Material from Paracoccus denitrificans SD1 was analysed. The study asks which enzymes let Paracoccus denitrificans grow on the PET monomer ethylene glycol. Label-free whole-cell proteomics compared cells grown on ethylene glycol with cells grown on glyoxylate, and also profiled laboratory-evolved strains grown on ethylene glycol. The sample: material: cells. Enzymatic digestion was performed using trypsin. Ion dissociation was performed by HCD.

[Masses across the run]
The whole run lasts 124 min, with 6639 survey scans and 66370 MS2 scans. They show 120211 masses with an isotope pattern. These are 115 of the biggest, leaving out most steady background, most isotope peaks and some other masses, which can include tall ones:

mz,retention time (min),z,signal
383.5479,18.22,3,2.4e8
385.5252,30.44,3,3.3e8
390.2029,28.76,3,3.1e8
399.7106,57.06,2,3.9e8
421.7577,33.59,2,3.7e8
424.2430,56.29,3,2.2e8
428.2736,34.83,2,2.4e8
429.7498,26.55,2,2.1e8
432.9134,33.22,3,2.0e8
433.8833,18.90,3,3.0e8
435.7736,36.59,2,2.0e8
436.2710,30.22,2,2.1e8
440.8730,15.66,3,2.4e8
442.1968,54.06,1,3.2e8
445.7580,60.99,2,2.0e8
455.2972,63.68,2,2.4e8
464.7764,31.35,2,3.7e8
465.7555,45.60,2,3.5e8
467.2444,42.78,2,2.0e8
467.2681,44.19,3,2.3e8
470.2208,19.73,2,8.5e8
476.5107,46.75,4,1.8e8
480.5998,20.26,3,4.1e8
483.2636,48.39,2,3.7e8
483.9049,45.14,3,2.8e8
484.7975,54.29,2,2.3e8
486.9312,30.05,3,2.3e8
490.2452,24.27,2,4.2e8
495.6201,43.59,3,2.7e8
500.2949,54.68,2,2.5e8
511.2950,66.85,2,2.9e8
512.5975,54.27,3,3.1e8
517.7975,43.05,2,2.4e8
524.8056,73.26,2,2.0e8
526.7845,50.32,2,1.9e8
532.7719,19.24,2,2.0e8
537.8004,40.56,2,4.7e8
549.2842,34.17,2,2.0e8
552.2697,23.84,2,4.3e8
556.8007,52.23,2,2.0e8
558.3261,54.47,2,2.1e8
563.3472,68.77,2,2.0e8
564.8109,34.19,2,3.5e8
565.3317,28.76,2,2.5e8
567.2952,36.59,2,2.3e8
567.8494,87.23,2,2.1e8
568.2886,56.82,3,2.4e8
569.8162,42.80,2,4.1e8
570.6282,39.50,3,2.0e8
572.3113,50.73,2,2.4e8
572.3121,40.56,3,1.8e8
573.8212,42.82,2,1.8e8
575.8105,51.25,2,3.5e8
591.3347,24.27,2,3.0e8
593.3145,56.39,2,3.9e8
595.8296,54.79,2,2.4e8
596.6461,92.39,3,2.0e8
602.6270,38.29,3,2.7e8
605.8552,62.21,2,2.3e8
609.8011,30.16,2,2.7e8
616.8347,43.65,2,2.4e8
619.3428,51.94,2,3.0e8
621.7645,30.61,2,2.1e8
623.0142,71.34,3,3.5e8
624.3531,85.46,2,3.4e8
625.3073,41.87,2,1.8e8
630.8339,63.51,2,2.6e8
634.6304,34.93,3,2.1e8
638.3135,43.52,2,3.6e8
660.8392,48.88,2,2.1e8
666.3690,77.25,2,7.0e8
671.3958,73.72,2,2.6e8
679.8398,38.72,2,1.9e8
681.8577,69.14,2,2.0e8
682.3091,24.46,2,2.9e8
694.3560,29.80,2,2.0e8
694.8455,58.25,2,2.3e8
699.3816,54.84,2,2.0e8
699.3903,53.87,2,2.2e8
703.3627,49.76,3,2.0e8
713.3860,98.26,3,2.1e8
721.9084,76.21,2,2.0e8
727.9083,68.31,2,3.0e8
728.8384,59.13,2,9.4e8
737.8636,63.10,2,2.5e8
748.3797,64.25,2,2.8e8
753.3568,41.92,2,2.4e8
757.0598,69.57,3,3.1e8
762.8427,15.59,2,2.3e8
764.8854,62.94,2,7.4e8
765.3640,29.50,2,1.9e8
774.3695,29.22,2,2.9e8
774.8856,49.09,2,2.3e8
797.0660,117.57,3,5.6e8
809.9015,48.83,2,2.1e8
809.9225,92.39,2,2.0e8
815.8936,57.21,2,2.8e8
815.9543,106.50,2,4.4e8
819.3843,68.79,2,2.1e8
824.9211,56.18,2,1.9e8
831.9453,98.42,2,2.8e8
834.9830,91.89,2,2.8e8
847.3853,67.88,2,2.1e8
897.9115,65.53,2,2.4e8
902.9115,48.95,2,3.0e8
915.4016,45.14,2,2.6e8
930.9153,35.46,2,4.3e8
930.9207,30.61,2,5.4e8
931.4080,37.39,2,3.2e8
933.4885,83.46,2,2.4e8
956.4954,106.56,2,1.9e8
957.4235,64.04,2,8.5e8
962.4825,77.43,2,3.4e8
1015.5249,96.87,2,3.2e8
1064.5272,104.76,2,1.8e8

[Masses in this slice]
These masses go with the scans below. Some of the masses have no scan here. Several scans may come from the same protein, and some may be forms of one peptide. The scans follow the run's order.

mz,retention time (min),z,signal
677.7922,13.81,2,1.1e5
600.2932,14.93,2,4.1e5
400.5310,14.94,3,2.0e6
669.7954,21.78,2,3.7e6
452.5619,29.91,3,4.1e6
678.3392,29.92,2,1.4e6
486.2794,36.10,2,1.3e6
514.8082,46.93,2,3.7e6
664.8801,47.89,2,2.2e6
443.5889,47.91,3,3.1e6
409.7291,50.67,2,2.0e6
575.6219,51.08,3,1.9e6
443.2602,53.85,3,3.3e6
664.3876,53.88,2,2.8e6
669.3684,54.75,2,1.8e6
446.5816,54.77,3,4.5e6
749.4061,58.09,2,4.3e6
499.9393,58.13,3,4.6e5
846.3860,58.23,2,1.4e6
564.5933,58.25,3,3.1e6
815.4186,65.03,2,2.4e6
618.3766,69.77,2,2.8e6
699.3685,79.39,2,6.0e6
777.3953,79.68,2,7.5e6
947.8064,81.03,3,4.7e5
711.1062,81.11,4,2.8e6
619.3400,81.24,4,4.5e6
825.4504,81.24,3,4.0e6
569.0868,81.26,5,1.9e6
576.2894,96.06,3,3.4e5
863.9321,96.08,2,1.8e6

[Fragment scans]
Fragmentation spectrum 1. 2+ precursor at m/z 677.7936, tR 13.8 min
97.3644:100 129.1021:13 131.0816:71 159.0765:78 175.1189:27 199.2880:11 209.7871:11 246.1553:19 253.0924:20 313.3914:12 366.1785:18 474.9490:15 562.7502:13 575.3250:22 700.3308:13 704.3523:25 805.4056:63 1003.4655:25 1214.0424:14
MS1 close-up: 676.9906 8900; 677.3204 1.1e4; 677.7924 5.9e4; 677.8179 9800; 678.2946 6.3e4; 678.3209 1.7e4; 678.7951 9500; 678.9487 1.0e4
Best match: SAEDM[+15.9949]TETEVAR (near certain)
Peak assignments: 175.1189 (y1), 246.1553 (y2), 704.3523 (y6), 805.4056 (y7), 159.0765 (b2), 1003.4655 (y9-CH4SO), 131.0816 (a2)

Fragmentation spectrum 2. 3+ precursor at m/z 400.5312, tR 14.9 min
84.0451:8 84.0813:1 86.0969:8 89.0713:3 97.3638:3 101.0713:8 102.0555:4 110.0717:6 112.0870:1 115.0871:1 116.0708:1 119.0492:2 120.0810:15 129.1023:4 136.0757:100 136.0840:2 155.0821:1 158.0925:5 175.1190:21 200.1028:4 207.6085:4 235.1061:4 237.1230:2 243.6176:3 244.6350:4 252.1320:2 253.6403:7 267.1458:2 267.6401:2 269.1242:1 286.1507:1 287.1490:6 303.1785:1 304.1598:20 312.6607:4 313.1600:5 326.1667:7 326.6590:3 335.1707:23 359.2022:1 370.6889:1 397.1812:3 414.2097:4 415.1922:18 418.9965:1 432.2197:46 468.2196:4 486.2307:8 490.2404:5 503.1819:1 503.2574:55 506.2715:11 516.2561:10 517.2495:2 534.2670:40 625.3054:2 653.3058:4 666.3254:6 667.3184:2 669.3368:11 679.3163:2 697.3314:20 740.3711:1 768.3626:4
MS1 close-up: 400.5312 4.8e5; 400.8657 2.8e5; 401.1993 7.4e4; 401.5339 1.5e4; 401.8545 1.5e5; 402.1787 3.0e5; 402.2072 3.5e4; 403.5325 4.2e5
Best match: FRETYAQER (near certain)
Peak assignments: 175.1190 (y1), 304.1598 (y2), 432.2197 (y3), 503.2574 (y4), 252.1320 (y4^2+), 666.3254 (y5), 534.2670 (b4), 267.6401 (b4^2+), 697.3314 (b5), 768.3626 (b6), 158.0925 (y1-NH3), 286.1507 (y2-H2O), 414.2097 (y3-H2O), 415.1922 (y3-NH3), 207.6085 (y3-H2O^2+), 486.2307 (y4-NH3), 243.6176 (y4-NH3^2+), 287.1490 (b2-NH3), 516.2561 (b4-H2O), 679.3163 (b5-H2O), 506.2715 (a4), 669.3368 (a5), 740.3711 (a6), 200.1028 (AQ internal), 235.1061 (YA internal), 84.0451 (E-H2O immonium), 101.0713 (Q immonium), 102.0555 (E immonium), 112.0870 (R-NH3 immonium), 120.0810 (F immonium), 136.0757 (Y immonium)

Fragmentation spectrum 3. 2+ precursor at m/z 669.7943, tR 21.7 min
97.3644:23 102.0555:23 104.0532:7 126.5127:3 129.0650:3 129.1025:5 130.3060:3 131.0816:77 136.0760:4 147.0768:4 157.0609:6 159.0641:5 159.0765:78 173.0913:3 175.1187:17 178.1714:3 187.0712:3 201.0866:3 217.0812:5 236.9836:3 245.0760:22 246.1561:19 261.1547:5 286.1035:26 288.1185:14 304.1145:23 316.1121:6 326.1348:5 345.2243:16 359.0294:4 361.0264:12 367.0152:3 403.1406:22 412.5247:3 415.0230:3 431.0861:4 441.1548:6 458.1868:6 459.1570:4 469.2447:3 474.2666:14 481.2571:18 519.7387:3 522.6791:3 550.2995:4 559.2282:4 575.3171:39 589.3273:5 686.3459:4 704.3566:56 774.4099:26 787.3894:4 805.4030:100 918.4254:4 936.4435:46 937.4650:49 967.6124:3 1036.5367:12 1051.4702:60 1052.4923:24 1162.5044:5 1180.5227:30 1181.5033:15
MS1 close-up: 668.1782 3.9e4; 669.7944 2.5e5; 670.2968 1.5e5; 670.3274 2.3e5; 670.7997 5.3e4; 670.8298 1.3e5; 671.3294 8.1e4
Compared with scan 1, this peptide measures about 16.00 Da lighter. Shared peaks include scan 1's b2, y1, y2, y6 and y7.
Best match: SAEDMTETEVAR (near certain)
Peak assignments: 175.1187 (y1), 246.1561 (y2), 345.2243 (y3), 474.2666 (y4), 575.3171 (y5), 704.3566 (y6), 805.4030 (y7), 936.4435 (y8), 1051.4702 (y9), 1180.5227 (y10), 159.0765 (b2), 288.1185 (b3), 686.3459 (y6-H2O), 787.3894 (y7-H2O), 918.4254 (y8-H2O), 1162.5044 (y10-H2O), 131.0816 (a2), 173.0913 (AE-CO internal), 201.0866 (AE internal), 217.0812 (ED-CO internal), 245.0760 (ED internal), 316.1121 (AED internal), 102.0555 (E immonium), 104.0532 (M immonium)

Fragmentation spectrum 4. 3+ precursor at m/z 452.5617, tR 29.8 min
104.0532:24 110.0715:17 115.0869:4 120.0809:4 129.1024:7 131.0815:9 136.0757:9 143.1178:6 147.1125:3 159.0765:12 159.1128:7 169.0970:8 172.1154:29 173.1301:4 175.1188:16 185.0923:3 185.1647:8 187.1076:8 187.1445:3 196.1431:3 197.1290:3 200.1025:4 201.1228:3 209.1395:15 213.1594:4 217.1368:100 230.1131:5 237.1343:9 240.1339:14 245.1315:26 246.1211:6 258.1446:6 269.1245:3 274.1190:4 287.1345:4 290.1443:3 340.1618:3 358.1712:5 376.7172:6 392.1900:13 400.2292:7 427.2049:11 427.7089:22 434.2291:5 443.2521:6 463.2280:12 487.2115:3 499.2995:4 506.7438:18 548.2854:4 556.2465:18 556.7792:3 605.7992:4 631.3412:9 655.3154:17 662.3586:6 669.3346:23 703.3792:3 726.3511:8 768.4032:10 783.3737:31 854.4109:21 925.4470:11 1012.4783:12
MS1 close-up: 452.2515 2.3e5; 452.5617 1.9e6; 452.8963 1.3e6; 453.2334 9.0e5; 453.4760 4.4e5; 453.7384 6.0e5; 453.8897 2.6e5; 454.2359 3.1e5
Best match: MIVSAAGAVEHDR (near certain)
Peak assignments: 175.1188 (y1), 290.1443 (y2), 427.2049 (y3), 556.2465 (y4), 655.3154 (y5), 726.3511 (y6), 783.3737 (y7), 392.1900 (y7^2+), 854.4109 (y8), 427.7089 (y8^2+), 925.4470 (y9), 463.2280 (y9^2+), 1012.4783 (y10), 506.7438 (y10^2+), 245.1315 (b2), 217.1368 (a2), 131.0815 (SA-CO internal), 159.0765 (SA internal), 159.1128 (VS-CO internal), 169.0970 (VS-H2O internal), 185.1647 (IV-CO internal), 187.1076 (VS internal), 200.1025 (AAG internal), 213.1594 (IV internal), 230.1131 (SAA internal), 240.1339 (VSA-H2O internal), 258.1446 (VSA internal), 287.1345 (SAAG internal), 104.0532 (M immonium), 110.0715 (H immonium)

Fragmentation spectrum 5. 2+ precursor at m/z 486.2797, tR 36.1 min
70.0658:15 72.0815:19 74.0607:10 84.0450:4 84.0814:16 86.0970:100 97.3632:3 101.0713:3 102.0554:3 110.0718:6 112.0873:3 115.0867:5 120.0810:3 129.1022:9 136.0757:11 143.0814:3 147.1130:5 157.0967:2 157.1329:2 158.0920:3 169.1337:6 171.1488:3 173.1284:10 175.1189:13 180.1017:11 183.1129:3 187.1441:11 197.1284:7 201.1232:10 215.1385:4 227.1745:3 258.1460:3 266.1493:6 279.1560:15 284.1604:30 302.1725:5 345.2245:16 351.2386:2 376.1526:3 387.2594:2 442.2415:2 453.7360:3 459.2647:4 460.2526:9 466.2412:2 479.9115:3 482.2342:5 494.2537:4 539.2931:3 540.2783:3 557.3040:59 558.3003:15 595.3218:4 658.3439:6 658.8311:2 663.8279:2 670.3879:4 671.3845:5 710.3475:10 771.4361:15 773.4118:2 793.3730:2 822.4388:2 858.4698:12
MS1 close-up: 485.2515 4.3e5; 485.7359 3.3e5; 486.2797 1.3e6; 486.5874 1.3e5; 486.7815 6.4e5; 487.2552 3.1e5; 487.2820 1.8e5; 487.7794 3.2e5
Best match: ISTLPN[+0.9840]GLR (very likely)
Peak assignments: 175.1189 (y1), 345.2245 (y3), 460.2526 (y4), 557.3040 (y5), 279.1560 (y5^2+), 670.3879 (y6), 771.4361 (y7), 858.4698 (y8), 201.1232 (b2), 302.1725 (b3), 158.0920 (y1-NH3), 442.2415 (y4-H2O), 540.2783 (y5-NH3), 183.1129 (b2-H2O), 284.1604 (b3-H2O), 173.1284 (a2), 187.1441 (TL-CO internal), 197.1284 (TL-H2O internal), 215.1385 (TL internal), 70.0658 (P immonium), 74.0607 (T immonium), 86.0970 (L/I immonium), 112.0873 (R-NH3 immonium)

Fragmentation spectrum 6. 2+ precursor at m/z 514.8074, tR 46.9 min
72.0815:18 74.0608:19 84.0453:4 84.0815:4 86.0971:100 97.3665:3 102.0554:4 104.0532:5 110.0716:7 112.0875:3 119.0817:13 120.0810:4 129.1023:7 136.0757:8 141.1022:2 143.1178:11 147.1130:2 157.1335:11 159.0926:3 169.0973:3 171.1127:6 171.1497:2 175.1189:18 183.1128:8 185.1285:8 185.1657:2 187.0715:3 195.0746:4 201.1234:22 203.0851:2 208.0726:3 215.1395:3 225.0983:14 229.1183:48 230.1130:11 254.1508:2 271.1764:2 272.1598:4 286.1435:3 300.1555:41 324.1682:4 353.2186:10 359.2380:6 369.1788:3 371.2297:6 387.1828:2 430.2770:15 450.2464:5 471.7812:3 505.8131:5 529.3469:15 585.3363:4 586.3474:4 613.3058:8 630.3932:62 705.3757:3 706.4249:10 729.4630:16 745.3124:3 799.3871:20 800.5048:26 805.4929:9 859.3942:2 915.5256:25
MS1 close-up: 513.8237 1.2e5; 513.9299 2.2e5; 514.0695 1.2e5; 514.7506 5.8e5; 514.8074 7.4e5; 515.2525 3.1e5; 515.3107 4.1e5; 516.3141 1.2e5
Best match: IDAVTVAAIR (near certain)
Peak assignments: 175.1189 (y1), 359.2380 (y3), 430.2770 (y4), 529.3469 (y5), 630.3932 (y6), 729.4630 (y7), 800.5048 (y8), 915.5256 (y9), 229.1183 (b2), 300.1555 (b3), 271.1764 (y2-NH3), 201.1234 (a2), 272.1598 (a3), 143.1178 (AV-CO internal), 157.1335 (AI-CO internal), 171.1127 (AV internal), 185.1285 (AI internal), 187.0715 (DA internal), 371.2297 (AVTV internal), 72.0815 (V immonium), 74.0608 (T immonium), 86.0971 (L/I immonium), 112.0875 (R-NH3 immonium)

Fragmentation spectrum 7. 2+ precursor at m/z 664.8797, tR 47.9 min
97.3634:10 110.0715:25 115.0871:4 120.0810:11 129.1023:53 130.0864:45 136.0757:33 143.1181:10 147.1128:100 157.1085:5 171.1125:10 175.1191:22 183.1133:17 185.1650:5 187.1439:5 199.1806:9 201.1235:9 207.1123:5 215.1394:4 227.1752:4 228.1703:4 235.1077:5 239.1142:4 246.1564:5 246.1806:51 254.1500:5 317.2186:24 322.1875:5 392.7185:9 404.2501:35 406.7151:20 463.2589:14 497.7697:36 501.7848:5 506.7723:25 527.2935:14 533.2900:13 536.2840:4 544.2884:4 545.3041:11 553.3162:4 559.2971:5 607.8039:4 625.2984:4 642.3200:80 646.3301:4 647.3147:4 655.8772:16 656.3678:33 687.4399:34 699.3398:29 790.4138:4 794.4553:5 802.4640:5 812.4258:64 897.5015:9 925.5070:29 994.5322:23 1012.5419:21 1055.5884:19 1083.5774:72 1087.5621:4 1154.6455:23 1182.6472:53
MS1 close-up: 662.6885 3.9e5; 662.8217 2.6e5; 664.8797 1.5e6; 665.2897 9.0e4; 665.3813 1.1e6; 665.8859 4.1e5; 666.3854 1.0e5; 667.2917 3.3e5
Best match: RGEIAN[+0.9840]GILSAVK (near certain)
Peak assignments: 147.1128 (y1), 246.1806 (y2), 317.2186 (y3), 404.2501 (y4), 687.4399 (y7), 802.4640 (y8), 527.2935 (b5), 642.3200 (b6), 699.3398 (b7), 812.4258 (b8), 406.7151 (b8^2+), 925.5070 (b9), 463.2589 (b9^2+), 1012.5419 (b10), 506.7723 (b10^2+), 1083.5774 (b11), 1182.6472 (b12), 129.1023 (y1-H2O), 130.0864 (y1-NH3), 228.1703 (y2-H2O), 1154.6455 (y12-H2O), 625.2984 (b6-NH3), 994.5322 (b10-H2O), 497.7697 (b10-H2O^2+), 533.2900 (b11-H2O^2+), 1055.5884 (a11), 655.8772 (precursor-H2O^2+), 656.3678 (precursor-NH3^2+), 143.1181 (GI-CO internal), 171.1125 (GI internal), 183.1133 (LS-H2O internal), 199.1806 (IL-CO internal), 201.1235 (LS internal), 227.1752 (IL internal)

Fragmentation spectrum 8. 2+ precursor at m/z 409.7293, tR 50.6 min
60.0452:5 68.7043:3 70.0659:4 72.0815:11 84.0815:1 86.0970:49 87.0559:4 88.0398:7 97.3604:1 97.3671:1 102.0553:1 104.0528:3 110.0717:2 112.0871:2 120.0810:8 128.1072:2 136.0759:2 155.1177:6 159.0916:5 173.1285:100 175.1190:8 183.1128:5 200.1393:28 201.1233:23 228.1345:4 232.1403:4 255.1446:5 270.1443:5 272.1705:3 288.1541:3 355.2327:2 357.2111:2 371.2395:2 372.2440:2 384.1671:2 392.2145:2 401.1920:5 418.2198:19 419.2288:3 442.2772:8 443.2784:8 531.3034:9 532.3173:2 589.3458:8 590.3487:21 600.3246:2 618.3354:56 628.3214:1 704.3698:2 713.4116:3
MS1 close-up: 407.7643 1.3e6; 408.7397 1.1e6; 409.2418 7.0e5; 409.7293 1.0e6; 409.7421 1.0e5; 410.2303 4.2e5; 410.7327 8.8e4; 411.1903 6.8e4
Best match: SLSIWGR (near certain)
Peak assignments: 175.1190 (y1), 232.1403 (y2), 418.2198 (y3), 531.3034 (y4), 618.3354 (y5), 201.1233 (b2), 288.1541 (b3), 401.1920 (y3-NH3), 600.3246 (y5-H2O), 713.4116 (y6-H2O), 357.2111 (y6-H2O^2+), 183.1128 (b2-H2O), 270.1443 (b3-H2O), 60.0452 (a1), 173.1285 (a2), 86.0970 (L/I immonium), 112.0871 (R-NH3 immonium), 159.0916 (W immonium)

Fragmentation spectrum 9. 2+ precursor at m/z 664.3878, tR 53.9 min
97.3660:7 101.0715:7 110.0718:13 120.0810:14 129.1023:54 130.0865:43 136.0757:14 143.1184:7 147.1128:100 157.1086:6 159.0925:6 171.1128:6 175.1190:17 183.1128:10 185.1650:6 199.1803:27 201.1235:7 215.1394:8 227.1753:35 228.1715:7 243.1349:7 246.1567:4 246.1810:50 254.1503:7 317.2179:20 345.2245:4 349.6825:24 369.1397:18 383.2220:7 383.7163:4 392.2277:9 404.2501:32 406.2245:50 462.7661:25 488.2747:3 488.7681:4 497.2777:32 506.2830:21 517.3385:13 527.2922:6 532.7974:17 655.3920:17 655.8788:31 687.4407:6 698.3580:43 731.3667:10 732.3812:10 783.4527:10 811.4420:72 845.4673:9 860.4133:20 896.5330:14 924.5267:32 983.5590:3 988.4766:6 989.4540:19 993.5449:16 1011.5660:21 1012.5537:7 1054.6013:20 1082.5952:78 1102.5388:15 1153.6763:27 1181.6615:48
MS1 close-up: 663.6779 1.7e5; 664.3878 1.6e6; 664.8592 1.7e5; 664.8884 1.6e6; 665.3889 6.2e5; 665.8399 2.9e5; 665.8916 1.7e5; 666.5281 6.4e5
Against scan 7, the neutral mass is about 0.98 Da lighter. Shared peaks include that scan's b5, y1, y2, y3, y4 and y7. Moved by the same mass, divided by the ion's charge: scan 7's b7 to 698.3580, b8 to 811.4420, b8^2+ to 406.2245, b9 to 924.5267, b9^2+ to 462.7661.
Best match: RGEIANGILSAVK (near certain)
Peak assignments: 147.1128 (y1), 246.1810 (y2), 317.2179 (y3), 404.2501 (y4), 517.3385 (y5), 687.4407 (y7), 527.2922 (b5), 698.3580 (b7), 349.6825 (b7^2+), 811.4420 (b8), 406.2245 (b8^2+), 924.5267 (b9), 462.7661 (b9^2+), 1011.5660 (b10), 506.2830 (b10^2+), 1082.5952 (b11), 1181.6615 (b12), 129.1023 (y1-H2O), 130.0865 (y1-NH3), 228.1715 (y2-H2O), 993.5449 (b10-H2O), 497.2777 (b10-H2O^2+), 532.7974 (b11-H2O^2+), 783.4527 (a8), 896.5330 (a9), 983.5590 (a10), 1054.6013 (a11), 1153.6763 (a12), 655.8788 (precursor-NH3^2+), 143.1184 (GI-CO internal), 171.1128 (GI internal), 183.1128 (LS-H2O internal), 199.1803 (IL-CO internal), 201.1235 (LS internal), 215.1394 (EI-CO internal), 227.1753 (IL internal), 243.1349 (EI internal)

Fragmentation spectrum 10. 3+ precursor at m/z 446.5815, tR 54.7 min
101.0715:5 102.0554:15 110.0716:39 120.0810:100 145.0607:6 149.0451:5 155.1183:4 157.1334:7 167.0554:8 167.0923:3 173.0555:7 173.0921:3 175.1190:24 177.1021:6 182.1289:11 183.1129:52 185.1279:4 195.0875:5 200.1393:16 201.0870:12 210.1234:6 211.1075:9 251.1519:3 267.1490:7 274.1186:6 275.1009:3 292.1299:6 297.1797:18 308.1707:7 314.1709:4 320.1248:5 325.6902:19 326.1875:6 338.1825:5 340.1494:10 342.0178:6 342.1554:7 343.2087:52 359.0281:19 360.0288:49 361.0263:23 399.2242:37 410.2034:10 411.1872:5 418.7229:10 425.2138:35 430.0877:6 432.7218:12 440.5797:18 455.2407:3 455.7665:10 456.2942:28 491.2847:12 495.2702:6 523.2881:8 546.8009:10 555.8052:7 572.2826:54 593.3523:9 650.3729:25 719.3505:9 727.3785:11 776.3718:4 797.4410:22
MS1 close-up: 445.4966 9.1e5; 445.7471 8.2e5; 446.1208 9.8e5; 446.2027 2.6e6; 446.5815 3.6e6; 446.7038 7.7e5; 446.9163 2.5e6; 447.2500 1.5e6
Best match: QVEAIFGHLPAR (near certain)
Peak assignments: 175.1190 (y1), 343.2087 (y3), 456.2942 (y4), 593.3523 (y5), 297.1797 (y5^2+), 650.3729 (y6), 325.6902 (y6^2+), 797.4410 (y7), 399.2242 (y7^2+), 455.7665 (y8^2+), 491.2847 (y9^2+), 555.8052 (y10^2+), 546.8009 (b10^2+), 210.1234 (b2-H2O), 211.1075 (b2-NH3), 340.1494 (b3-NH3), 410.2034 (b4-H2O), 411.1872 (b4-NH3), 523.2881 (b5-H2O), 727.3785 (b7-H2O), 432.7218 (b8-H2O^2+), 101.0715 (a1), 200.1393 (a2), 440.5797 (precursor-H2O^3+), 157.1334 (AI-CO internal), 167.0923 (GH-CO internal), 173.0921 (EA-CO internal), 185.1279 (AI internal), 195.0875 (GH internal), 201.0870 (EA internal), 251.1519 (HL internal), 308.1707 (GHL internal), 314.1709 (EAI internal), 342.1554 (FGH internal), 455.2407 (IFGH internal), 102.0554 (E immonium), 110.0716 (H immonium), 120.0810 (F immonium)

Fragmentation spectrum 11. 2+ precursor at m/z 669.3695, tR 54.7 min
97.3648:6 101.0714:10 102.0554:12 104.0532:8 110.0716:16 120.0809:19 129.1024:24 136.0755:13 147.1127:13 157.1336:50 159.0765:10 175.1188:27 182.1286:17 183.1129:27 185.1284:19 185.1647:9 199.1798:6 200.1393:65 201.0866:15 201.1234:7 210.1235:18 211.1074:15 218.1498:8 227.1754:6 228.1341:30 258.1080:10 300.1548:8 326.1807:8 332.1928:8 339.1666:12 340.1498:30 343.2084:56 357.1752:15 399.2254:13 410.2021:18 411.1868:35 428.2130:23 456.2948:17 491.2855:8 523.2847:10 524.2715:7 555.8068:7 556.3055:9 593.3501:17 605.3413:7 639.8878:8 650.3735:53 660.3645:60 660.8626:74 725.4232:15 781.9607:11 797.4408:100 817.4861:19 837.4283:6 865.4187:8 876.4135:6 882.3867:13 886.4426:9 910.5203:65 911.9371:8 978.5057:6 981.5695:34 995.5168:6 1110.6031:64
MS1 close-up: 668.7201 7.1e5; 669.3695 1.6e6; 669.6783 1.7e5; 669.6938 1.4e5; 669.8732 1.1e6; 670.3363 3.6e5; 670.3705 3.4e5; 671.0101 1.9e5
The same neutral mass as scan 10, at another charge and at about the same time. Shared peaks include scan 10's y3, y4, y5, y6, y7, y7^2+, y9^2+ and y10^2+.
Best match: QVEAIFGHLPAR (near certain)
Peak assignments: 175.1188 (y1), 343.2084 (y3), 456.2948 (y4), 593.3501 (y5), 650.3735 (y6), 797.4408 (y7), 399.2254 (y7^2+), 910.5203 (y8), 981.5695 (y9), 491.2855 (y9^2+), 1110.6031 (y10), 555.8068 (y10^2+), 605.3413 (y11^2+), 228.1341 (b2), 357.1752 (b3), 428.2130 (b4), 326.1807 (y3-NH3), 210.1235 (b2-H2O), 211.1074 (b2-NH3), 339.1666 (b3-H2O), 340.1498 (b3-NH3), 410.2021 (b4-H2O), 411.1868 (b4-NH3), 523.2847 (b5-H2O), 524.2715 (b5-NH3), 865.4187 (b8-NH3), 978.5057 (b9-NH3), 101.0714 (a1), 200.1393 (a2), 660.3645 (precursor-H2O^2+), 660.8626 (precursor-NH3^2+), 157.1336 (AI-CO internal), 185.1284 (AI internal), 201.0866 (EA internal), 300.1548 (VEA internal), 102.0554 (E immonium), 110.0716 (H immonium), 120.0809 (F immonium), 556.3055 (y10^2+ iso1)

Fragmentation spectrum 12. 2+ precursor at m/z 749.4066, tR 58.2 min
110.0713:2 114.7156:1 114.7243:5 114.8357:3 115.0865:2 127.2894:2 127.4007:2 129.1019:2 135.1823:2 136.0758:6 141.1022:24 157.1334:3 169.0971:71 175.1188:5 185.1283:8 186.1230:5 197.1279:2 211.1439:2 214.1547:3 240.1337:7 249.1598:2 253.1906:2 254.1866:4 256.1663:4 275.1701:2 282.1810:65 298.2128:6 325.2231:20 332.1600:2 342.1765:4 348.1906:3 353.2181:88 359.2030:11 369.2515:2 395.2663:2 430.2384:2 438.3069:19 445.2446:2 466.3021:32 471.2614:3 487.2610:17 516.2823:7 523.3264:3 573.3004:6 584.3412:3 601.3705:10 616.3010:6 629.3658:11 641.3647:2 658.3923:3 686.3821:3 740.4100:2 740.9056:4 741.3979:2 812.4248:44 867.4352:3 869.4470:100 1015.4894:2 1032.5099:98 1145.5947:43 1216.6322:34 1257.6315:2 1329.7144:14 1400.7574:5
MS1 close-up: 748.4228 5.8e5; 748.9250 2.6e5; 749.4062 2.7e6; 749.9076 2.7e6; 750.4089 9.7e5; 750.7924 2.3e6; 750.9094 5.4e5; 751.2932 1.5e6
Best match: PALALYGPVEGAPSR (near certain)
Peak assignments: 175.1188 (y1), 359.2030 (y3), 430.2384 (y4), 487.2610 (y5), 616.3010 (y6), 812.4248 (y8), 869.4470 (y9), 1032.5099 (y10), 1145.5947 (y11), 573.3004 (y11^2+), 1216.6322 (y12), 1329.7144 (y13), 1400.7574 (y14), 169.0971 (b2), 282.1810 (b3), 353.2181 (b4), 466.3021 (b5), 629.3658 (b6), 686.3821 (b7), 342.1765 (y3-NH3), 1015.4894 (y10-NH3), 141.1022 (a2), 254.1866 (a3), 325.2231 (a4), 438.3069 (a5), 601.3705 (a6), 658.3923 (a7), 157.1334 (AL-CO internal), 185.1283 (AL internal), 197.1279 (PV internal), 256.1663 (ALA internal), 298.2128 (LAL internal), 348.1906 (ALY internal), 369.2515 (ALAL internal), 136.0758 (Y immonium)

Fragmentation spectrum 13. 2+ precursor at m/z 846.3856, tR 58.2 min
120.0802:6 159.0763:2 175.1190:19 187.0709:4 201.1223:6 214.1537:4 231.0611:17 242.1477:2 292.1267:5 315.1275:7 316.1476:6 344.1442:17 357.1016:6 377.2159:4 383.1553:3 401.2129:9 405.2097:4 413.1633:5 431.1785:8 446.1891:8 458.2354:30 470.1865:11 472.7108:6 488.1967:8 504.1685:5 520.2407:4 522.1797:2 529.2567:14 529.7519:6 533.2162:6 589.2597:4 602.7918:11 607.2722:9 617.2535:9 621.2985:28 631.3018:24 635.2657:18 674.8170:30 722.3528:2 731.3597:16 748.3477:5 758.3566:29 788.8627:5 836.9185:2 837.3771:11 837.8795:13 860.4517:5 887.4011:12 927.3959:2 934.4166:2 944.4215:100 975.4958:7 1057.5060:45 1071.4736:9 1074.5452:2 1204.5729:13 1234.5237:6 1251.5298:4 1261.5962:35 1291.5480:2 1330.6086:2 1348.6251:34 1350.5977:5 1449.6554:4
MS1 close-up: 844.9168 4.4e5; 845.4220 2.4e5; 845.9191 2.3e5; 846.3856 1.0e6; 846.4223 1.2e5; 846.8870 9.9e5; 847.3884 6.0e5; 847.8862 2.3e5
Best match: DDLSGFIGEHYGPER (near certain)
Peak assignments: 175.1190 (y1), 401.2129 (y3), 458.2354 (y4), 621.2985 (y5), 758.3566 (y6), 887.4011 (y7), 944.4215 (y8), 472.7108 (y8^2+), 1057.5060 (y9), 529.2567 (y9^2+), 1204.5729 (y10), 602.7918 (y10^2+), 1261.5962 (y11), 631.3018 (y11^2+), 1348.6251 (y12), 674.8170 (y12^2+), 731.3597 (y13^2+), 231.0611 (b2), 344.1442 (b3), 431.1785 (b4), 488.1967 (b5), 635.2657 (b6), 748.3477 (b7), 934.4166 (b9), 1071.4736 (b10), 1291.5480 (b12), 927.3959 (y8-NH3), 1330.6086 (y12-H2O), 722.3528 (y13-H2O^2+), 413.1633 (b4-H2O), 470.1865 (b5-H2O), 617.2535 (b6-H2O), 316.1476 (a3), 607.2722 (a6), 837.3771 (precursor-H2O^2+), 837.8795 (precursor-NH3^2+), 159.0763 (GE-CO internal), 187.0709 (GE internal), 201.1223 (LS internal), 292.1267 (SGF internal), 405.2097 (LSGF internal), 120.0802 (F immonium)

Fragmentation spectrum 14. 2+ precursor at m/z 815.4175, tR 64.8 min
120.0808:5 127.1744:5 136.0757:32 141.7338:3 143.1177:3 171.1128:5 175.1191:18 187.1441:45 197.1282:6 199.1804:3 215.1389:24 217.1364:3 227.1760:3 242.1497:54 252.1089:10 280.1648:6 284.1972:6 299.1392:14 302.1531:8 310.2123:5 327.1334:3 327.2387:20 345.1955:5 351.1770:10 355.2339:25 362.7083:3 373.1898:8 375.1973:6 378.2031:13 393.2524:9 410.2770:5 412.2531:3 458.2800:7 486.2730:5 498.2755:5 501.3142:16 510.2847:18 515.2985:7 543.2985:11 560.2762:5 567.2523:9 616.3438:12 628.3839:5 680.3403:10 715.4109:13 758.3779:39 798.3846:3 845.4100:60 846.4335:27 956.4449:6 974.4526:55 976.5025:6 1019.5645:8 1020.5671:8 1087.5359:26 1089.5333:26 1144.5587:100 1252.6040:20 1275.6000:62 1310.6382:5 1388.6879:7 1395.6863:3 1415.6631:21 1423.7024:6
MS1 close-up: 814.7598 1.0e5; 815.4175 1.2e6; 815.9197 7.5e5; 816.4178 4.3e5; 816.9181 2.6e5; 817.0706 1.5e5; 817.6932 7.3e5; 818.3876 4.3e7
Best match: AGLLMGLESPTGQAER (near certain)
Peak assignments: 175.1191 (y1), 375.1973 (y3), 560.2762 (y5), 758.3779 (y7), 845.4100 (y8), 974.4526 (y9), 1087.5359 (y10), 1144.5587 (y11), 1275.6000 (y12), 1388.6879 (y13), 242.1497 (b3), 355.2339 (b4), 486.2730 (b5), 543.2985 (b6), 956.4449 (y9-H2O), 327.2387 (a4), 458.2800 (a5), 515.2985 (a6), 143.1177 (GL-CO internal), 171.1128 (GL internal), 199.1804 (LL-CO internal), 227.1760 (LL internal), 284.1972 (GLL internal), 302.1531 (LMG internal)

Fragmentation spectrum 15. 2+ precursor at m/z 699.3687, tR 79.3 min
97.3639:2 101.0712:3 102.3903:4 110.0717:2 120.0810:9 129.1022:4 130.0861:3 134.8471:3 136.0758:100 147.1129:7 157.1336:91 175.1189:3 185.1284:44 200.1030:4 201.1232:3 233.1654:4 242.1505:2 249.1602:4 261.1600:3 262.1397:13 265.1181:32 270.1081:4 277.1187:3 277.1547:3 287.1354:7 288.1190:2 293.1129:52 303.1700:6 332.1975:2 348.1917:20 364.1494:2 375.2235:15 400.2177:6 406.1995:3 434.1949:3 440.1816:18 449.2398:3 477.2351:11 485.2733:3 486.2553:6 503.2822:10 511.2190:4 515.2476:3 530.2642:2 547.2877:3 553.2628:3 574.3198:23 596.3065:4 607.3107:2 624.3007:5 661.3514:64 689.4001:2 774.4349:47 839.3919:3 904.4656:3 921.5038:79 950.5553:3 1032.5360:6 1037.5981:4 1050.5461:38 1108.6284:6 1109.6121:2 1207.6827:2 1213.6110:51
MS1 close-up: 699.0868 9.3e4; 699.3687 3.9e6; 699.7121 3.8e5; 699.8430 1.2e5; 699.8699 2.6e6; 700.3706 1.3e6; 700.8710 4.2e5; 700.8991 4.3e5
Best match: AIYEFLSAQLDK (near certain)
Peak assignments: 147.1129 (y1), 262.1397 (y2), 375.2235 (y3), 503.2822 (y4), 574.3198 (y5), 661.3514 (y6), 774.4349 (y7), 921.5038 (y8), 1050.5461 (y9), 1213.6110 (y10), 607.3107 (y10^2+), 185.1284 (b2), 348.1917 (b3), 477.2351 (b4), 624.3007 (b5), 129.1022 (y1-H2O), 130.0861 (y1-NH3), 485.2733 (y4-H2O), 486.2553 (y4-NH3), 1032.5360 (y9-H2O), 157.1336 (a2), 449.2398 (a4), 596.3065 (a5), 200.1030 (AQ internal), 201.1232 (LS internal), 233.1654 (FL-CO internal), 242.1505 (QL internal), 249.1602 (IY-CO internal), 261.1600 (FL internal), 265.1181 (YE-CO internal), 277.1187 (EF internal), 277.1547 (IY internal), 287.1354 (SAQ internal), 293.1129 (YE internal), 400.2177 (LSAQ internal), 406.1995 (IYE internal), 440.1816 (YEF internal), 553.2628 (IYEF internal), 101.0712 (Q immonium), 120.0810 (F immonium), 136.0758 (Y immonium)
Looks chimeric with: ADTAAFAAGLVASGAAHGVIVAR [z=3] - 175.1189 (y1), 288.1190 (b3), 950.5553 (y10), 1108.6284 (y12), 1207.6827 (y13)

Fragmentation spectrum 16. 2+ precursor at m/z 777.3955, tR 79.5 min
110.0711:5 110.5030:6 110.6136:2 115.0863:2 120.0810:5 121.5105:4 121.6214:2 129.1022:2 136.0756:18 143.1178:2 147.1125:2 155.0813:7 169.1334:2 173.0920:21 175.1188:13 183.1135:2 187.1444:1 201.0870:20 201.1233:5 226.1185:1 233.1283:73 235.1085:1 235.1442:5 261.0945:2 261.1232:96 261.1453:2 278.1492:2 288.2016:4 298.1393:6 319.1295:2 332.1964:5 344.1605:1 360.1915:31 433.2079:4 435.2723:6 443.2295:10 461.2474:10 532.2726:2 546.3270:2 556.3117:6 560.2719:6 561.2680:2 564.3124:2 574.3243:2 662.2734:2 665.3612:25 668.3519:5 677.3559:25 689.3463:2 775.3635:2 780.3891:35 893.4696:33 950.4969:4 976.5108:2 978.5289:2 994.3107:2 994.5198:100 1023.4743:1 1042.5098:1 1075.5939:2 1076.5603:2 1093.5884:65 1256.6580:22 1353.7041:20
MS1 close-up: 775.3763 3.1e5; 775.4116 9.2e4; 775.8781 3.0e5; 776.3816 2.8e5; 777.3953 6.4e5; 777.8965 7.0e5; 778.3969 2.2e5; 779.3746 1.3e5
Best match: AEPYVTLDTEFLR (near certain)
Peak assignments: 175.1188 (y1), 288.2016 (y2), 435.2723 (y3), 564.3124 (y4), 665.3612 (y5), 780.3891 (y6), 893.4696 (y7), 994.5198 (y8), 1093.5884 (y9), 1256.6580 (y10), 1353.7041 (y11), 677.3559 (y11^2+), 201.0870 (b2), 298.1393 (b3), 560.2719 (b5), 976.5108 (y8-H2O), 1076.5603 (y9-NH3), 668.3519 (y11-H2O^2+), 173.0920 (a2), 532.2726 (a5), 183.1135 (VT-H2O internal), 201.1233 (VT internal), 233.1283 (PY-CO internal), 261.1232 (PY internal), 360.1915 (PYV internal), 574.3243 (PYVTL internal), 689.3463 (PYVTLD internal), 120.0810 (F immonium), 136.0756 (Y immonium)

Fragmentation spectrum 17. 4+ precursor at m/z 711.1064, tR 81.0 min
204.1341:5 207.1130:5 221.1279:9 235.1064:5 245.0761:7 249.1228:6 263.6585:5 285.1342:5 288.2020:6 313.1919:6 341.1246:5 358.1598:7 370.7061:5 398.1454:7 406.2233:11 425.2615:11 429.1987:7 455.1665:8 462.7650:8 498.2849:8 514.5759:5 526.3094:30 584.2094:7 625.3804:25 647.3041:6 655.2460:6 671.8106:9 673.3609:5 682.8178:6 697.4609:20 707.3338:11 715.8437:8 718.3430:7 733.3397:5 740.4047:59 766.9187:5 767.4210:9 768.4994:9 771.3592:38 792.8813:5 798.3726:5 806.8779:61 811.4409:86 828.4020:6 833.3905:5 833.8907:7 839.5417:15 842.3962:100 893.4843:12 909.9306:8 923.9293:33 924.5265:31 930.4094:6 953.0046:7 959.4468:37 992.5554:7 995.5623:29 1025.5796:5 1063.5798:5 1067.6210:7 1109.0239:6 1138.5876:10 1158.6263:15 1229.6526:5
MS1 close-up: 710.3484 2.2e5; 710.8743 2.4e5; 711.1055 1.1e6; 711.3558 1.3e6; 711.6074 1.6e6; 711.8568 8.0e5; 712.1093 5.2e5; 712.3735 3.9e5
Best match: FTDWSHRPLSDAQAAYALADVTHLR (near certain)
Peak assignments: 288.2020 (y2), 425.2615 (y3), 526.3094 (y4), 263.6585 (y4^2+), 625.3804 (y5), 313.1919 (y5^2+), 740.4047 (y6), 370.7061 (y6^2+), 811.4409 (y7), 406.2233 (y7^2+), 924.5265 (y8), 462.7650 (y8^2+), 995.5623 (y9), 498.2849 (y9^2+), 1158.6263 (y10), 1229.6526 (y11), 249.1228 (b2), 671.8106 (b11^2+), 707.3338 (b12^2+), 771.3592 (b13^2+), 514.5759 (b13^3+), 806.8779 (b14^2+), 842.3962 (b15^2+), 923.9293 (b16^2+), 959.4468 (b17^2+), 1109.0239 (b20^2+), 798.3726 (b14-NH3^2+), 833.3905 (b15-H2O^2+), 833.8907 (b15-NH3^2+), 221.1279 (a2), 207.1130 (AY-CO internal), 235.1064 (AY internal)
Looks chimeric with: DELAVSFVQSIGR [z=2] - 245.0761 (b2), 358.1598 (b3), 429.1987 (b4), 893.4843 (y8), 992.5554 (y9)

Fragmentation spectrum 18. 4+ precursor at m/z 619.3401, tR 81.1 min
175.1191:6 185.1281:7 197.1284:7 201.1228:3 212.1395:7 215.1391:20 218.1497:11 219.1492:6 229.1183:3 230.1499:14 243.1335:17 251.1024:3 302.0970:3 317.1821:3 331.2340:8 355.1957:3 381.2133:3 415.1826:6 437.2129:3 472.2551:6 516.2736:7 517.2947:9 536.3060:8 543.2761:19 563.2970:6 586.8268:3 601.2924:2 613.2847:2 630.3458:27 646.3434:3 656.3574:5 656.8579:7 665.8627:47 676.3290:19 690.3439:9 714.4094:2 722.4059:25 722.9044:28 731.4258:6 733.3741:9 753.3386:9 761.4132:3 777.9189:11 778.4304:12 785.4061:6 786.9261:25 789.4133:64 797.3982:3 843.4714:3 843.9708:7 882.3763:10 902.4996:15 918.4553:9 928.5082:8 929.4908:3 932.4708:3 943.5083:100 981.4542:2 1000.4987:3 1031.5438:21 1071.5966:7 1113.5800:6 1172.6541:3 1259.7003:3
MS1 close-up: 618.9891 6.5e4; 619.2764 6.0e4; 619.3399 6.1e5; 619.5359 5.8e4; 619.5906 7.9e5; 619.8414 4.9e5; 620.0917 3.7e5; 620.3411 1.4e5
Best match: VFKDDALIELASTKPLSEADLAK (near certain)
Peak assignments: 218.1497 (y2), 331.2340 (y3), 517.2947 (y5), 646.3434 (y6), 733.3741 (y7), 943.5083 (y9), 472.2551 (y9^2+), 1071.5966 (y10), 536.3060 (y10^2+), 1172.6541 (y11), 586.8268 (y11^2+), 630.3458 (y12^2+), 665.8627 (y13^2+), 722.4059 (y14^2+), 786.9261 (y15^2+), 843.4714 (y16^2+), 676.3290 (b6), 789.4133 (b7), 902.4996 (b8), 1031.5438 (b9), 516.2736 (b9^2+), 201.1228 (y2-NH3), 656.8579 (y13-H2O^2+), 777.9189 (y15-H2O^2+), 219.1492 (a2), 761.4132 (a7), 185.1281 (AL internal), 212.1395 (TK-H2O internal), 215.1391 (IE-CO internal), 229.1183 (DL internal), 230.1499 (TK internal), 243.1335 (IE internal), 302.0970 (DDA internal), 317.1821 (STK internal), 415.1826 (DDAL internal), 613.2847 (PLSEAD internal), 722.9044 (y14^2+ iso1)

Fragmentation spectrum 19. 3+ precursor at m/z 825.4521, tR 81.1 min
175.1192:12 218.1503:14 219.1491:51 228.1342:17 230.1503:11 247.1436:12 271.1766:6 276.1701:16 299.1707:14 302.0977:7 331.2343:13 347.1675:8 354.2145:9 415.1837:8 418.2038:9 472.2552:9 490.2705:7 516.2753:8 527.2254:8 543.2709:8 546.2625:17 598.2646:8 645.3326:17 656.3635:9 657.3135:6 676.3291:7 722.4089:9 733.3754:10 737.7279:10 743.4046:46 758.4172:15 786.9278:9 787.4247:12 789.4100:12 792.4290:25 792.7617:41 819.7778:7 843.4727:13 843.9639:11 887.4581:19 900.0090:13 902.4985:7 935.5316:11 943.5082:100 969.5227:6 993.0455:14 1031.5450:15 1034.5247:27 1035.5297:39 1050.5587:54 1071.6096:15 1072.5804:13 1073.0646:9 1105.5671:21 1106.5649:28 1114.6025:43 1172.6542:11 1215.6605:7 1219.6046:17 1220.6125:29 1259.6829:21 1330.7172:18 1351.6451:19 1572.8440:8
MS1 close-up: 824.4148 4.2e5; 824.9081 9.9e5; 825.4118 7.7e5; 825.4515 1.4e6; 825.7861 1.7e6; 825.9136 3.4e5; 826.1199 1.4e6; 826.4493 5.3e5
Same neutral mass as scan 18, in a different charge state and at about the same time. Recurring here: scan 18's y7, y9, y9^2+, y10, y11, y14^2+, y15^2+ and y16^2+.
Best match: VFKDDALIELASTKPLSEADLAK (near certain)
Peak assignments: 218.1503 (y2), 331.2343 (y3), 733.3754 (y7), 943.5082 (y9), 472.2552 (y9^2+), 1071.6096 (y10), 1172.6542 (y11), 1259.6829 (y12), 1330.7172 (y13), 722.4089 (y14^2+), 1572.8440 (y15), 786.9278 (y15^2+), 843.4727 (y16^2+), 900.0090 (y17^2+), 935.5316 (y18^2+), 993.0455 (y19^2+), 1050.5587 (y20^2+), 1114.6025 (y21^2+), 743.4046 (y21^3+), 792.4290 (y22^3+), 247.1436 (b2), 490.2705 (b4), 676.3291 (b6), 789.4100 (b7), 902.4985 (b8), 1031.5450 (b9), 516.2753 (b9^2+), 1215.6605 (b11), 219.1491 (a2), 819.7778 (precursor-NH3^3+), 230.1503 (TK internal), 276.1701 (FK internal), 302.0977 (DDA internal), 415.1837 (DDAL internal), 787.4247 (y15^2+ iso1), 792.7617 (y22^3+ iso1)

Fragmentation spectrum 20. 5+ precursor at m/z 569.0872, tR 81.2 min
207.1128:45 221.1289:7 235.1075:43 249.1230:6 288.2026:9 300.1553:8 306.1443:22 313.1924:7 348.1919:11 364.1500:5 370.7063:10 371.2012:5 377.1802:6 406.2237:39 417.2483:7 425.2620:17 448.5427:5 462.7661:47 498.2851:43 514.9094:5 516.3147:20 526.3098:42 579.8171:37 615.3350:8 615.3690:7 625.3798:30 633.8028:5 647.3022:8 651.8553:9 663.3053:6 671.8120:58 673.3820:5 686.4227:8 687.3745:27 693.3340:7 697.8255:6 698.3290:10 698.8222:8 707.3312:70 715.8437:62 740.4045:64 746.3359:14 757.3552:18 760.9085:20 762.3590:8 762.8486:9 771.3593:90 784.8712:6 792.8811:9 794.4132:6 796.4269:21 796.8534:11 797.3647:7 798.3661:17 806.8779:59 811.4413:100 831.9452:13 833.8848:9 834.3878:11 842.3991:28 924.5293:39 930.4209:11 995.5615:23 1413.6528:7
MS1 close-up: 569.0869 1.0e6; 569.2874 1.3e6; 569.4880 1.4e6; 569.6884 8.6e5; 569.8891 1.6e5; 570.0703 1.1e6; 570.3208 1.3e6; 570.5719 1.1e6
Same neutral mass as scan 17, at another charge and at about the same time. Recurring here: that scan's y6, y6^2+, y7, y7^2+, y8, y8^2+, y9 and y9^2+.
Best match: FTDWSHRPLSDAQAAYALADVTHLR (near certain)
Peak assignments: 288.2026 (y2), 425.2620 (y3), 526.3098 (y4), 625.3798 (y5), 313.1924 (y5^2+), 740.4045 (y6), 370.7063 (y6^2+), 811.4413 (y7), 406.2237 (y7^2+), 924.5293 (y8), 462.7661 (y8^2+), 995.5615 (y9), 498.2851 (y9^2+), 579.8171 (y10^2+), 615.3350 (y11^2+), 249.1230 (b2), 364.1500 (b3), 930.4209 (b7), 671.8120 (b11^2+), 1413.6528 (b12), 707.3312 (b12^2+), 771.3593 (b13^2+), 806.8779 (b14^2+), 842.3991 (b15^2+), 794.4132 (y7-NH3), 663.3053 (b11-NH3^2+), 698.3290 (b12-H2O^2+), 698.8222 (b12-NH3^2+), 762.3590 (b13-H2O^2+), 762.8486 (b13-NH3^2+), 798.3661 (b14-NH3^2+), 833.8848 (b15-NH3^2+), 221.1289 (a2), 207.1128 (AY-CO internal), 235.1075 (AY internal), 300.1553 (LAD internal), 306.1443 (AAY internal), 348.1919 (YAL internal), 377.1802 (AAYA internal), 834.3878 (b15-NH3^2+ iso1)

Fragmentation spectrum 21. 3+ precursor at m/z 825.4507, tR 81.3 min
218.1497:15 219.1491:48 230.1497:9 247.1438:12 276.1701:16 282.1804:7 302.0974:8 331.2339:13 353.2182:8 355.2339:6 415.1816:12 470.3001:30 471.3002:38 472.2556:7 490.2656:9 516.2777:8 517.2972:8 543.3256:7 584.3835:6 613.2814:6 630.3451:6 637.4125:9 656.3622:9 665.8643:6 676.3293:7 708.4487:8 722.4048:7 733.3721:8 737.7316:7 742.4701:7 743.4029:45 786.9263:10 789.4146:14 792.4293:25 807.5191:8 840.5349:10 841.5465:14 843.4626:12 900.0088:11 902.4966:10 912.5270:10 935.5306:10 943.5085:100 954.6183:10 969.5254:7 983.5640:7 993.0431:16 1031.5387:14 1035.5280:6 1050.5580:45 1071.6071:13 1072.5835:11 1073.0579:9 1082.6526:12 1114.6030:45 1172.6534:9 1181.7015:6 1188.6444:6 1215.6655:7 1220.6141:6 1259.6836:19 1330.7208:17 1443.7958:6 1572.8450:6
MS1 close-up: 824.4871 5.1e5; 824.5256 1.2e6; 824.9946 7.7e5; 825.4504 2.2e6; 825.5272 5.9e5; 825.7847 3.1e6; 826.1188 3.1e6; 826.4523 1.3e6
Same neutral mass as scan 18, in a different charge state and at about the same time. Recurring here: that scan's y9^2+, y10, y11, y12^2+, y13^2+, y14^2+, y15^2+ and y16^2+.
Best match: VFKDDALIELASTKPLSEADLAK (near certain)
Peak assignments: 218.1497 (y2), 331.2339 (y3), 517.2972 (y5), 733.3721 (y7), 943.5085 (y9), 472.2556 (y9^2+), 1071.6071 (y10), 1172.6534 (y11), 1259.6836 (y12), 630.3451 (y12^2+), 1330.7208 (y13), 665.8643 (y13^2+), 1443.7958 (y14), 722.4048 (y14^2+), 1572.8450 (y15), 786.9263 (y15^2+), 843.4626 (y16^2+), 900.0088 (y17^2+), 935.5306 (y18^2+), 993.0431 (y19^2+), 1050.5580 (y20^2+), 1114.6030 (y21^2+), 743.4029 (y21^3+), 792.4293 (y22^3+), 247.1438 (b2), 490.2656 (b4), 676.3293 (b6), 789.4146 (b7), 902.4966 (b8), 1031.5387 (b9), 516.2777 (b9^2+), 1215.6655 (b11), 219.1491 (a2), 230.1497 (TK internal), 276.1701 (FK internal), 302.0974 (DDA internal), 415.1816 (DDAL internal), 613.2814 (PLSEAD internal)

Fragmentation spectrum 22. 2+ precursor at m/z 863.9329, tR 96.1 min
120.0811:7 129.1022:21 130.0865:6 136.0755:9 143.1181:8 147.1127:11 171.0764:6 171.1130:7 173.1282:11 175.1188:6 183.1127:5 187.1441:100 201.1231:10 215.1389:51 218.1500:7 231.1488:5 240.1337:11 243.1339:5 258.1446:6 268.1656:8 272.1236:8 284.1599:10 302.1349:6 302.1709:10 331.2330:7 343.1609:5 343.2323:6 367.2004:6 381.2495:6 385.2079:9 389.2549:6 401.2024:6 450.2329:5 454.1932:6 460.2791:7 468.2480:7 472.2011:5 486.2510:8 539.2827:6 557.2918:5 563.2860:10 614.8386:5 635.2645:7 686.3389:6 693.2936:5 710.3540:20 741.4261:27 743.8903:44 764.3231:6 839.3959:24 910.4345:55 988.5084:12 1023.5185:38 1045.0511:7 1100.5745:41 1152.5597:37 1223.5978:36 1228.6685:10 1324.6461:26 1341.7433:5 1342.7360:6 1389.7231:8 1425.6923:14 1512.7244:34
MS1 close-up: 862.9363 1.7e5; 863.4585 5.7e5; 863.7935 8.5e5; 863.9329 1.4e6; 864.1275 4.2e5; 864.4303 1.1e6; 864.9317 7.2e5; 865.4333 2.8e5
Best match: TLSTTAELAEFCELAK (very likely)
Peak assignments: 147.1127 (y1), 218.1500 (y2), 331.2330 (y3), 460.2791 (y4), 563.2860 (y5), 710.3540 (y6), 839.3959 (y7), 910.4345 (y8), 1023.5185 (y9), 1152.5597 (y10), 1223.5978 (y11), 1324.6461 (y12), 1425.6923 (y13), 1512.7244 (y14), 215.1389 (b2), 302.1709 (b3), 129.1022 (y1-H2O), 130.0865 (y1-NH3), 201.1231 (y2-NH3), 284.1599 (b3-H2O), 385.2079 (b4-H2O), 486.2510 (b5-H2O), 557.2918 (b6-H2O), 686.3389 (b7-H2O), 187.1441 (a2), 243.1339 (EL internal), 302.1349 (TAE internal), 120.0811 (F immonium)
Looks chimeric with: VTGLELGADDYIIKPFDPAEVVAR [z=3] - 175.1188 (y1), 258.1446 (b3), 741.4261 (y7), 1100.5745 (y10), 1228.6685 (y11), 1341.7433 (y12)

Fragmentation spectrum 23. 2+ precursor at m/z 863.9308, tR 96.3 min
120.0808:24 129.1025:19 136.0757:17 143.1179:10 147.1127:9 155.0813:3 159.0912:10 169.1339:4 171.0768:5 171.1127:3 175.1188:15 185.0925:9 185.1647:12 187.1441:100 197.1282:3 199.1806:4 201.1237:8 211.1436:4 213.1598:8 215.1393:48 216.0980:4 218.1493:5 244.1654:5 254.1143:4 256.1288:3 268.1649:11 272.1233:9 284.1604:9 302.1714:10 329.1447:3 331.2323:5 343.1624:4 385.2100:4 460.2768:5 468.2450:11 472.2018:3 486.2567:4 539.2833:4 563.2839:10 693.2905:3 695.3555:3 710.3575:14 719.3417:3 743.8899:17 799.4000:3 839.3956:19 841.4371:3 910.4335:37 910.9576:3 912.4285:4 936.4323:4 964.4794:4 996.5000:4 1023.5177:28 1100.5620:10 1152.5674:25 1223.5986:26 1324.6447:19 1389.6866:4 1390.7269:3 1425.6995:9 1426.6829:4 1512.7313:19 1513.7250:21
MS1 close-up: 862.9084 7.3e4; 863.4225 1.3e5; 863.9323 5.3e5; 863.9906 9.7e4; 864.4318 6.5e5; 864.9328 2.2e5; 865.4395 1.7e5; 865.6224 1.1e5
The same precursor as scan 22 and at about the same time. The peaks in common include scan 22's y7, y8, y9, y10, y11, y12, y13 and y14.
Best match: TLSTTAELAEFCELAK (very likely)
Peak assignments: 147.1127 (y1), 218.1493 (y2), 331.2323 (y3), 460.2768 (y4), 563.2839 (y5), 710.3575 (y6), 839.3956 (y7), 910.4335 (y8), 1023.5177 (y9), 1152.5674 (y10), 1223.5986 (y11), 1324.6447 (y12), 1425.6995 (y13), 1512.7313 (y14), 215.1393 (b2), 302.1714 (b3), 129.1025 (y1-H2O), 201.1237 (y2-NH3), 197.1282 (b2-H2O), 284.1604 (b3-H2O), 385.2100 (b4-H2O), 486.2567 (b5-H2O), 187.1441 (a2), 120.0808 (F immonium), 1513.7250 (y14 iso1)

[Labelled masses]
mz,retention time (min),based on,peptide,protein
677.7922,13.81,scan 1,SAEDM[+15.9949]TETEVAR,Peptidase M16 domain protein (A1BA34)
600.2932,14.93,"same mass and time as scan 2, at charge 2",FRETYAQER,rnd
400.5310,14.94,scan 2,FRETYAQER,rnd
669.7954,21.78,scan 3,SAEDMTETEVAR,Peptidase M16 domain protein (A1BA34)
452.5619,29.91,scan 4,MIVSAAGAVEHDR,Peptidase M16 domain protein (A1BA34)
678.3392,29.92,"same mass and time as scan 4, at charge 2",MIVSAAGAVEHDR,Peptidase M16 domain protein (A1BA34)
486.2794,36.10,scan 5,ISTLPN[+0.9840]GLR,Peptidase M16 domain protein (A1BA34)
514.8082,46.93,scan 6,IDAVTVAAIR,Peptidase M16 domain protein (A1BA34)
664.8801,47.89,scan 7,RGEIAN[+0.9840]GILSAVK,rnd
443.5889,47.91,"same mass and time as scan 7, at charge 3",RGEIAN[+0.9840]GILSAVK,rnd
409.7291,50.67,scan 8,SLSIWGR,Peptidase M16 domain protein (A1BA34)
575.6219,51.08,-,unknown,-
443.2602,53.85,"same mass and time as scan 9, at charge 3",RGEIANGILSAVK,rnd
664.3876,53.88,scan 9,RGEIANGILSAVK,rnd
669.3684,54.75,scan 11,QVEAIFGHLPAR,Peptidase M16 domain protein (A1BA34)
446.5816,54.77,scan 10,QVEAIFGHLPAR,Peptidase M16 domain protein (A1BA34)
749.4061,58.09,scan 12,PALALYGPVEGAPSR,Peptidase M16 domain protein (A1BA34)
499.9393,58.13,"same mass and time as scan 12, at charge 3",PALALYGPVEGAPSR,Peptidase M16 domain protein (A1BA34)
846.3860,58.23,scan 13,DDLSGFIGEHYGPER,Peptidase M16 domain protein (A1BA34)
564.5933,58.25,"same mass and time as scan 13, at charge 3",DDLSGFIGEHYGPER,Peptidase M16 domain protein (A1BA34)
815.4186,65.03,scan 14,AGLLMGLESPTGQAER,Peptidase M16 domain protein (A1BA34)
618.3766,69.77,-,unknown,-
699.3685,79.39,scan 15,AIYEFLSAQLDK,rnd
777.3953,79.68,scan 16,AEPYVTLDTEFLR,rnd
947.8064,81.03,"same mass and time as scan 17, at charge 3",FTDWSHRPLSDAQAAYALADVTHLR,rnd
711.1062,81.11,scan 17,FTDWSHRPLSDAQAAYALADVTHLR,rnd
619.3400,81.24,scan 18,VFKDDALIELASTKPLSEADLAK,rnd
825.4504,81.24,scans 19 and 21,VFKDDALIELASTKPLSEADLAK,rnd
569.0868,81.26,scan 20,FTDWSHRPLSDAQAAYALADVTHLR,rnd
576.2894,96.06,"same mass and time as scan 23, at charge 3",TLSTTAELAEFCELAK,rnd
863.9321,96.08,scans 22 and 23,TLSTTAELAEFCELAK,rnd

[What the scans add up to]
- Scans 1, 3, 4, 5, 6, 8, 10, 11, 12, 13 and 14: 9 peptides of Peptidase M16 domain protein (Pden_4314, A1BA34). These scans cover residues 6-14, 171-198, 202-213, 323-334, 341-356, 360-366, 377-386 and 398-412 of its 421 residues.
- Scans 2, 7, 9, 15, 16, 17, 18, 19, 20, 21, 22 and 23: 7 peptides of Ribonuclease D (rnd, A1B391). These scans cover residues 15-43, 156-192, 242-250, 257-279 and 289-301 of its 401 residues.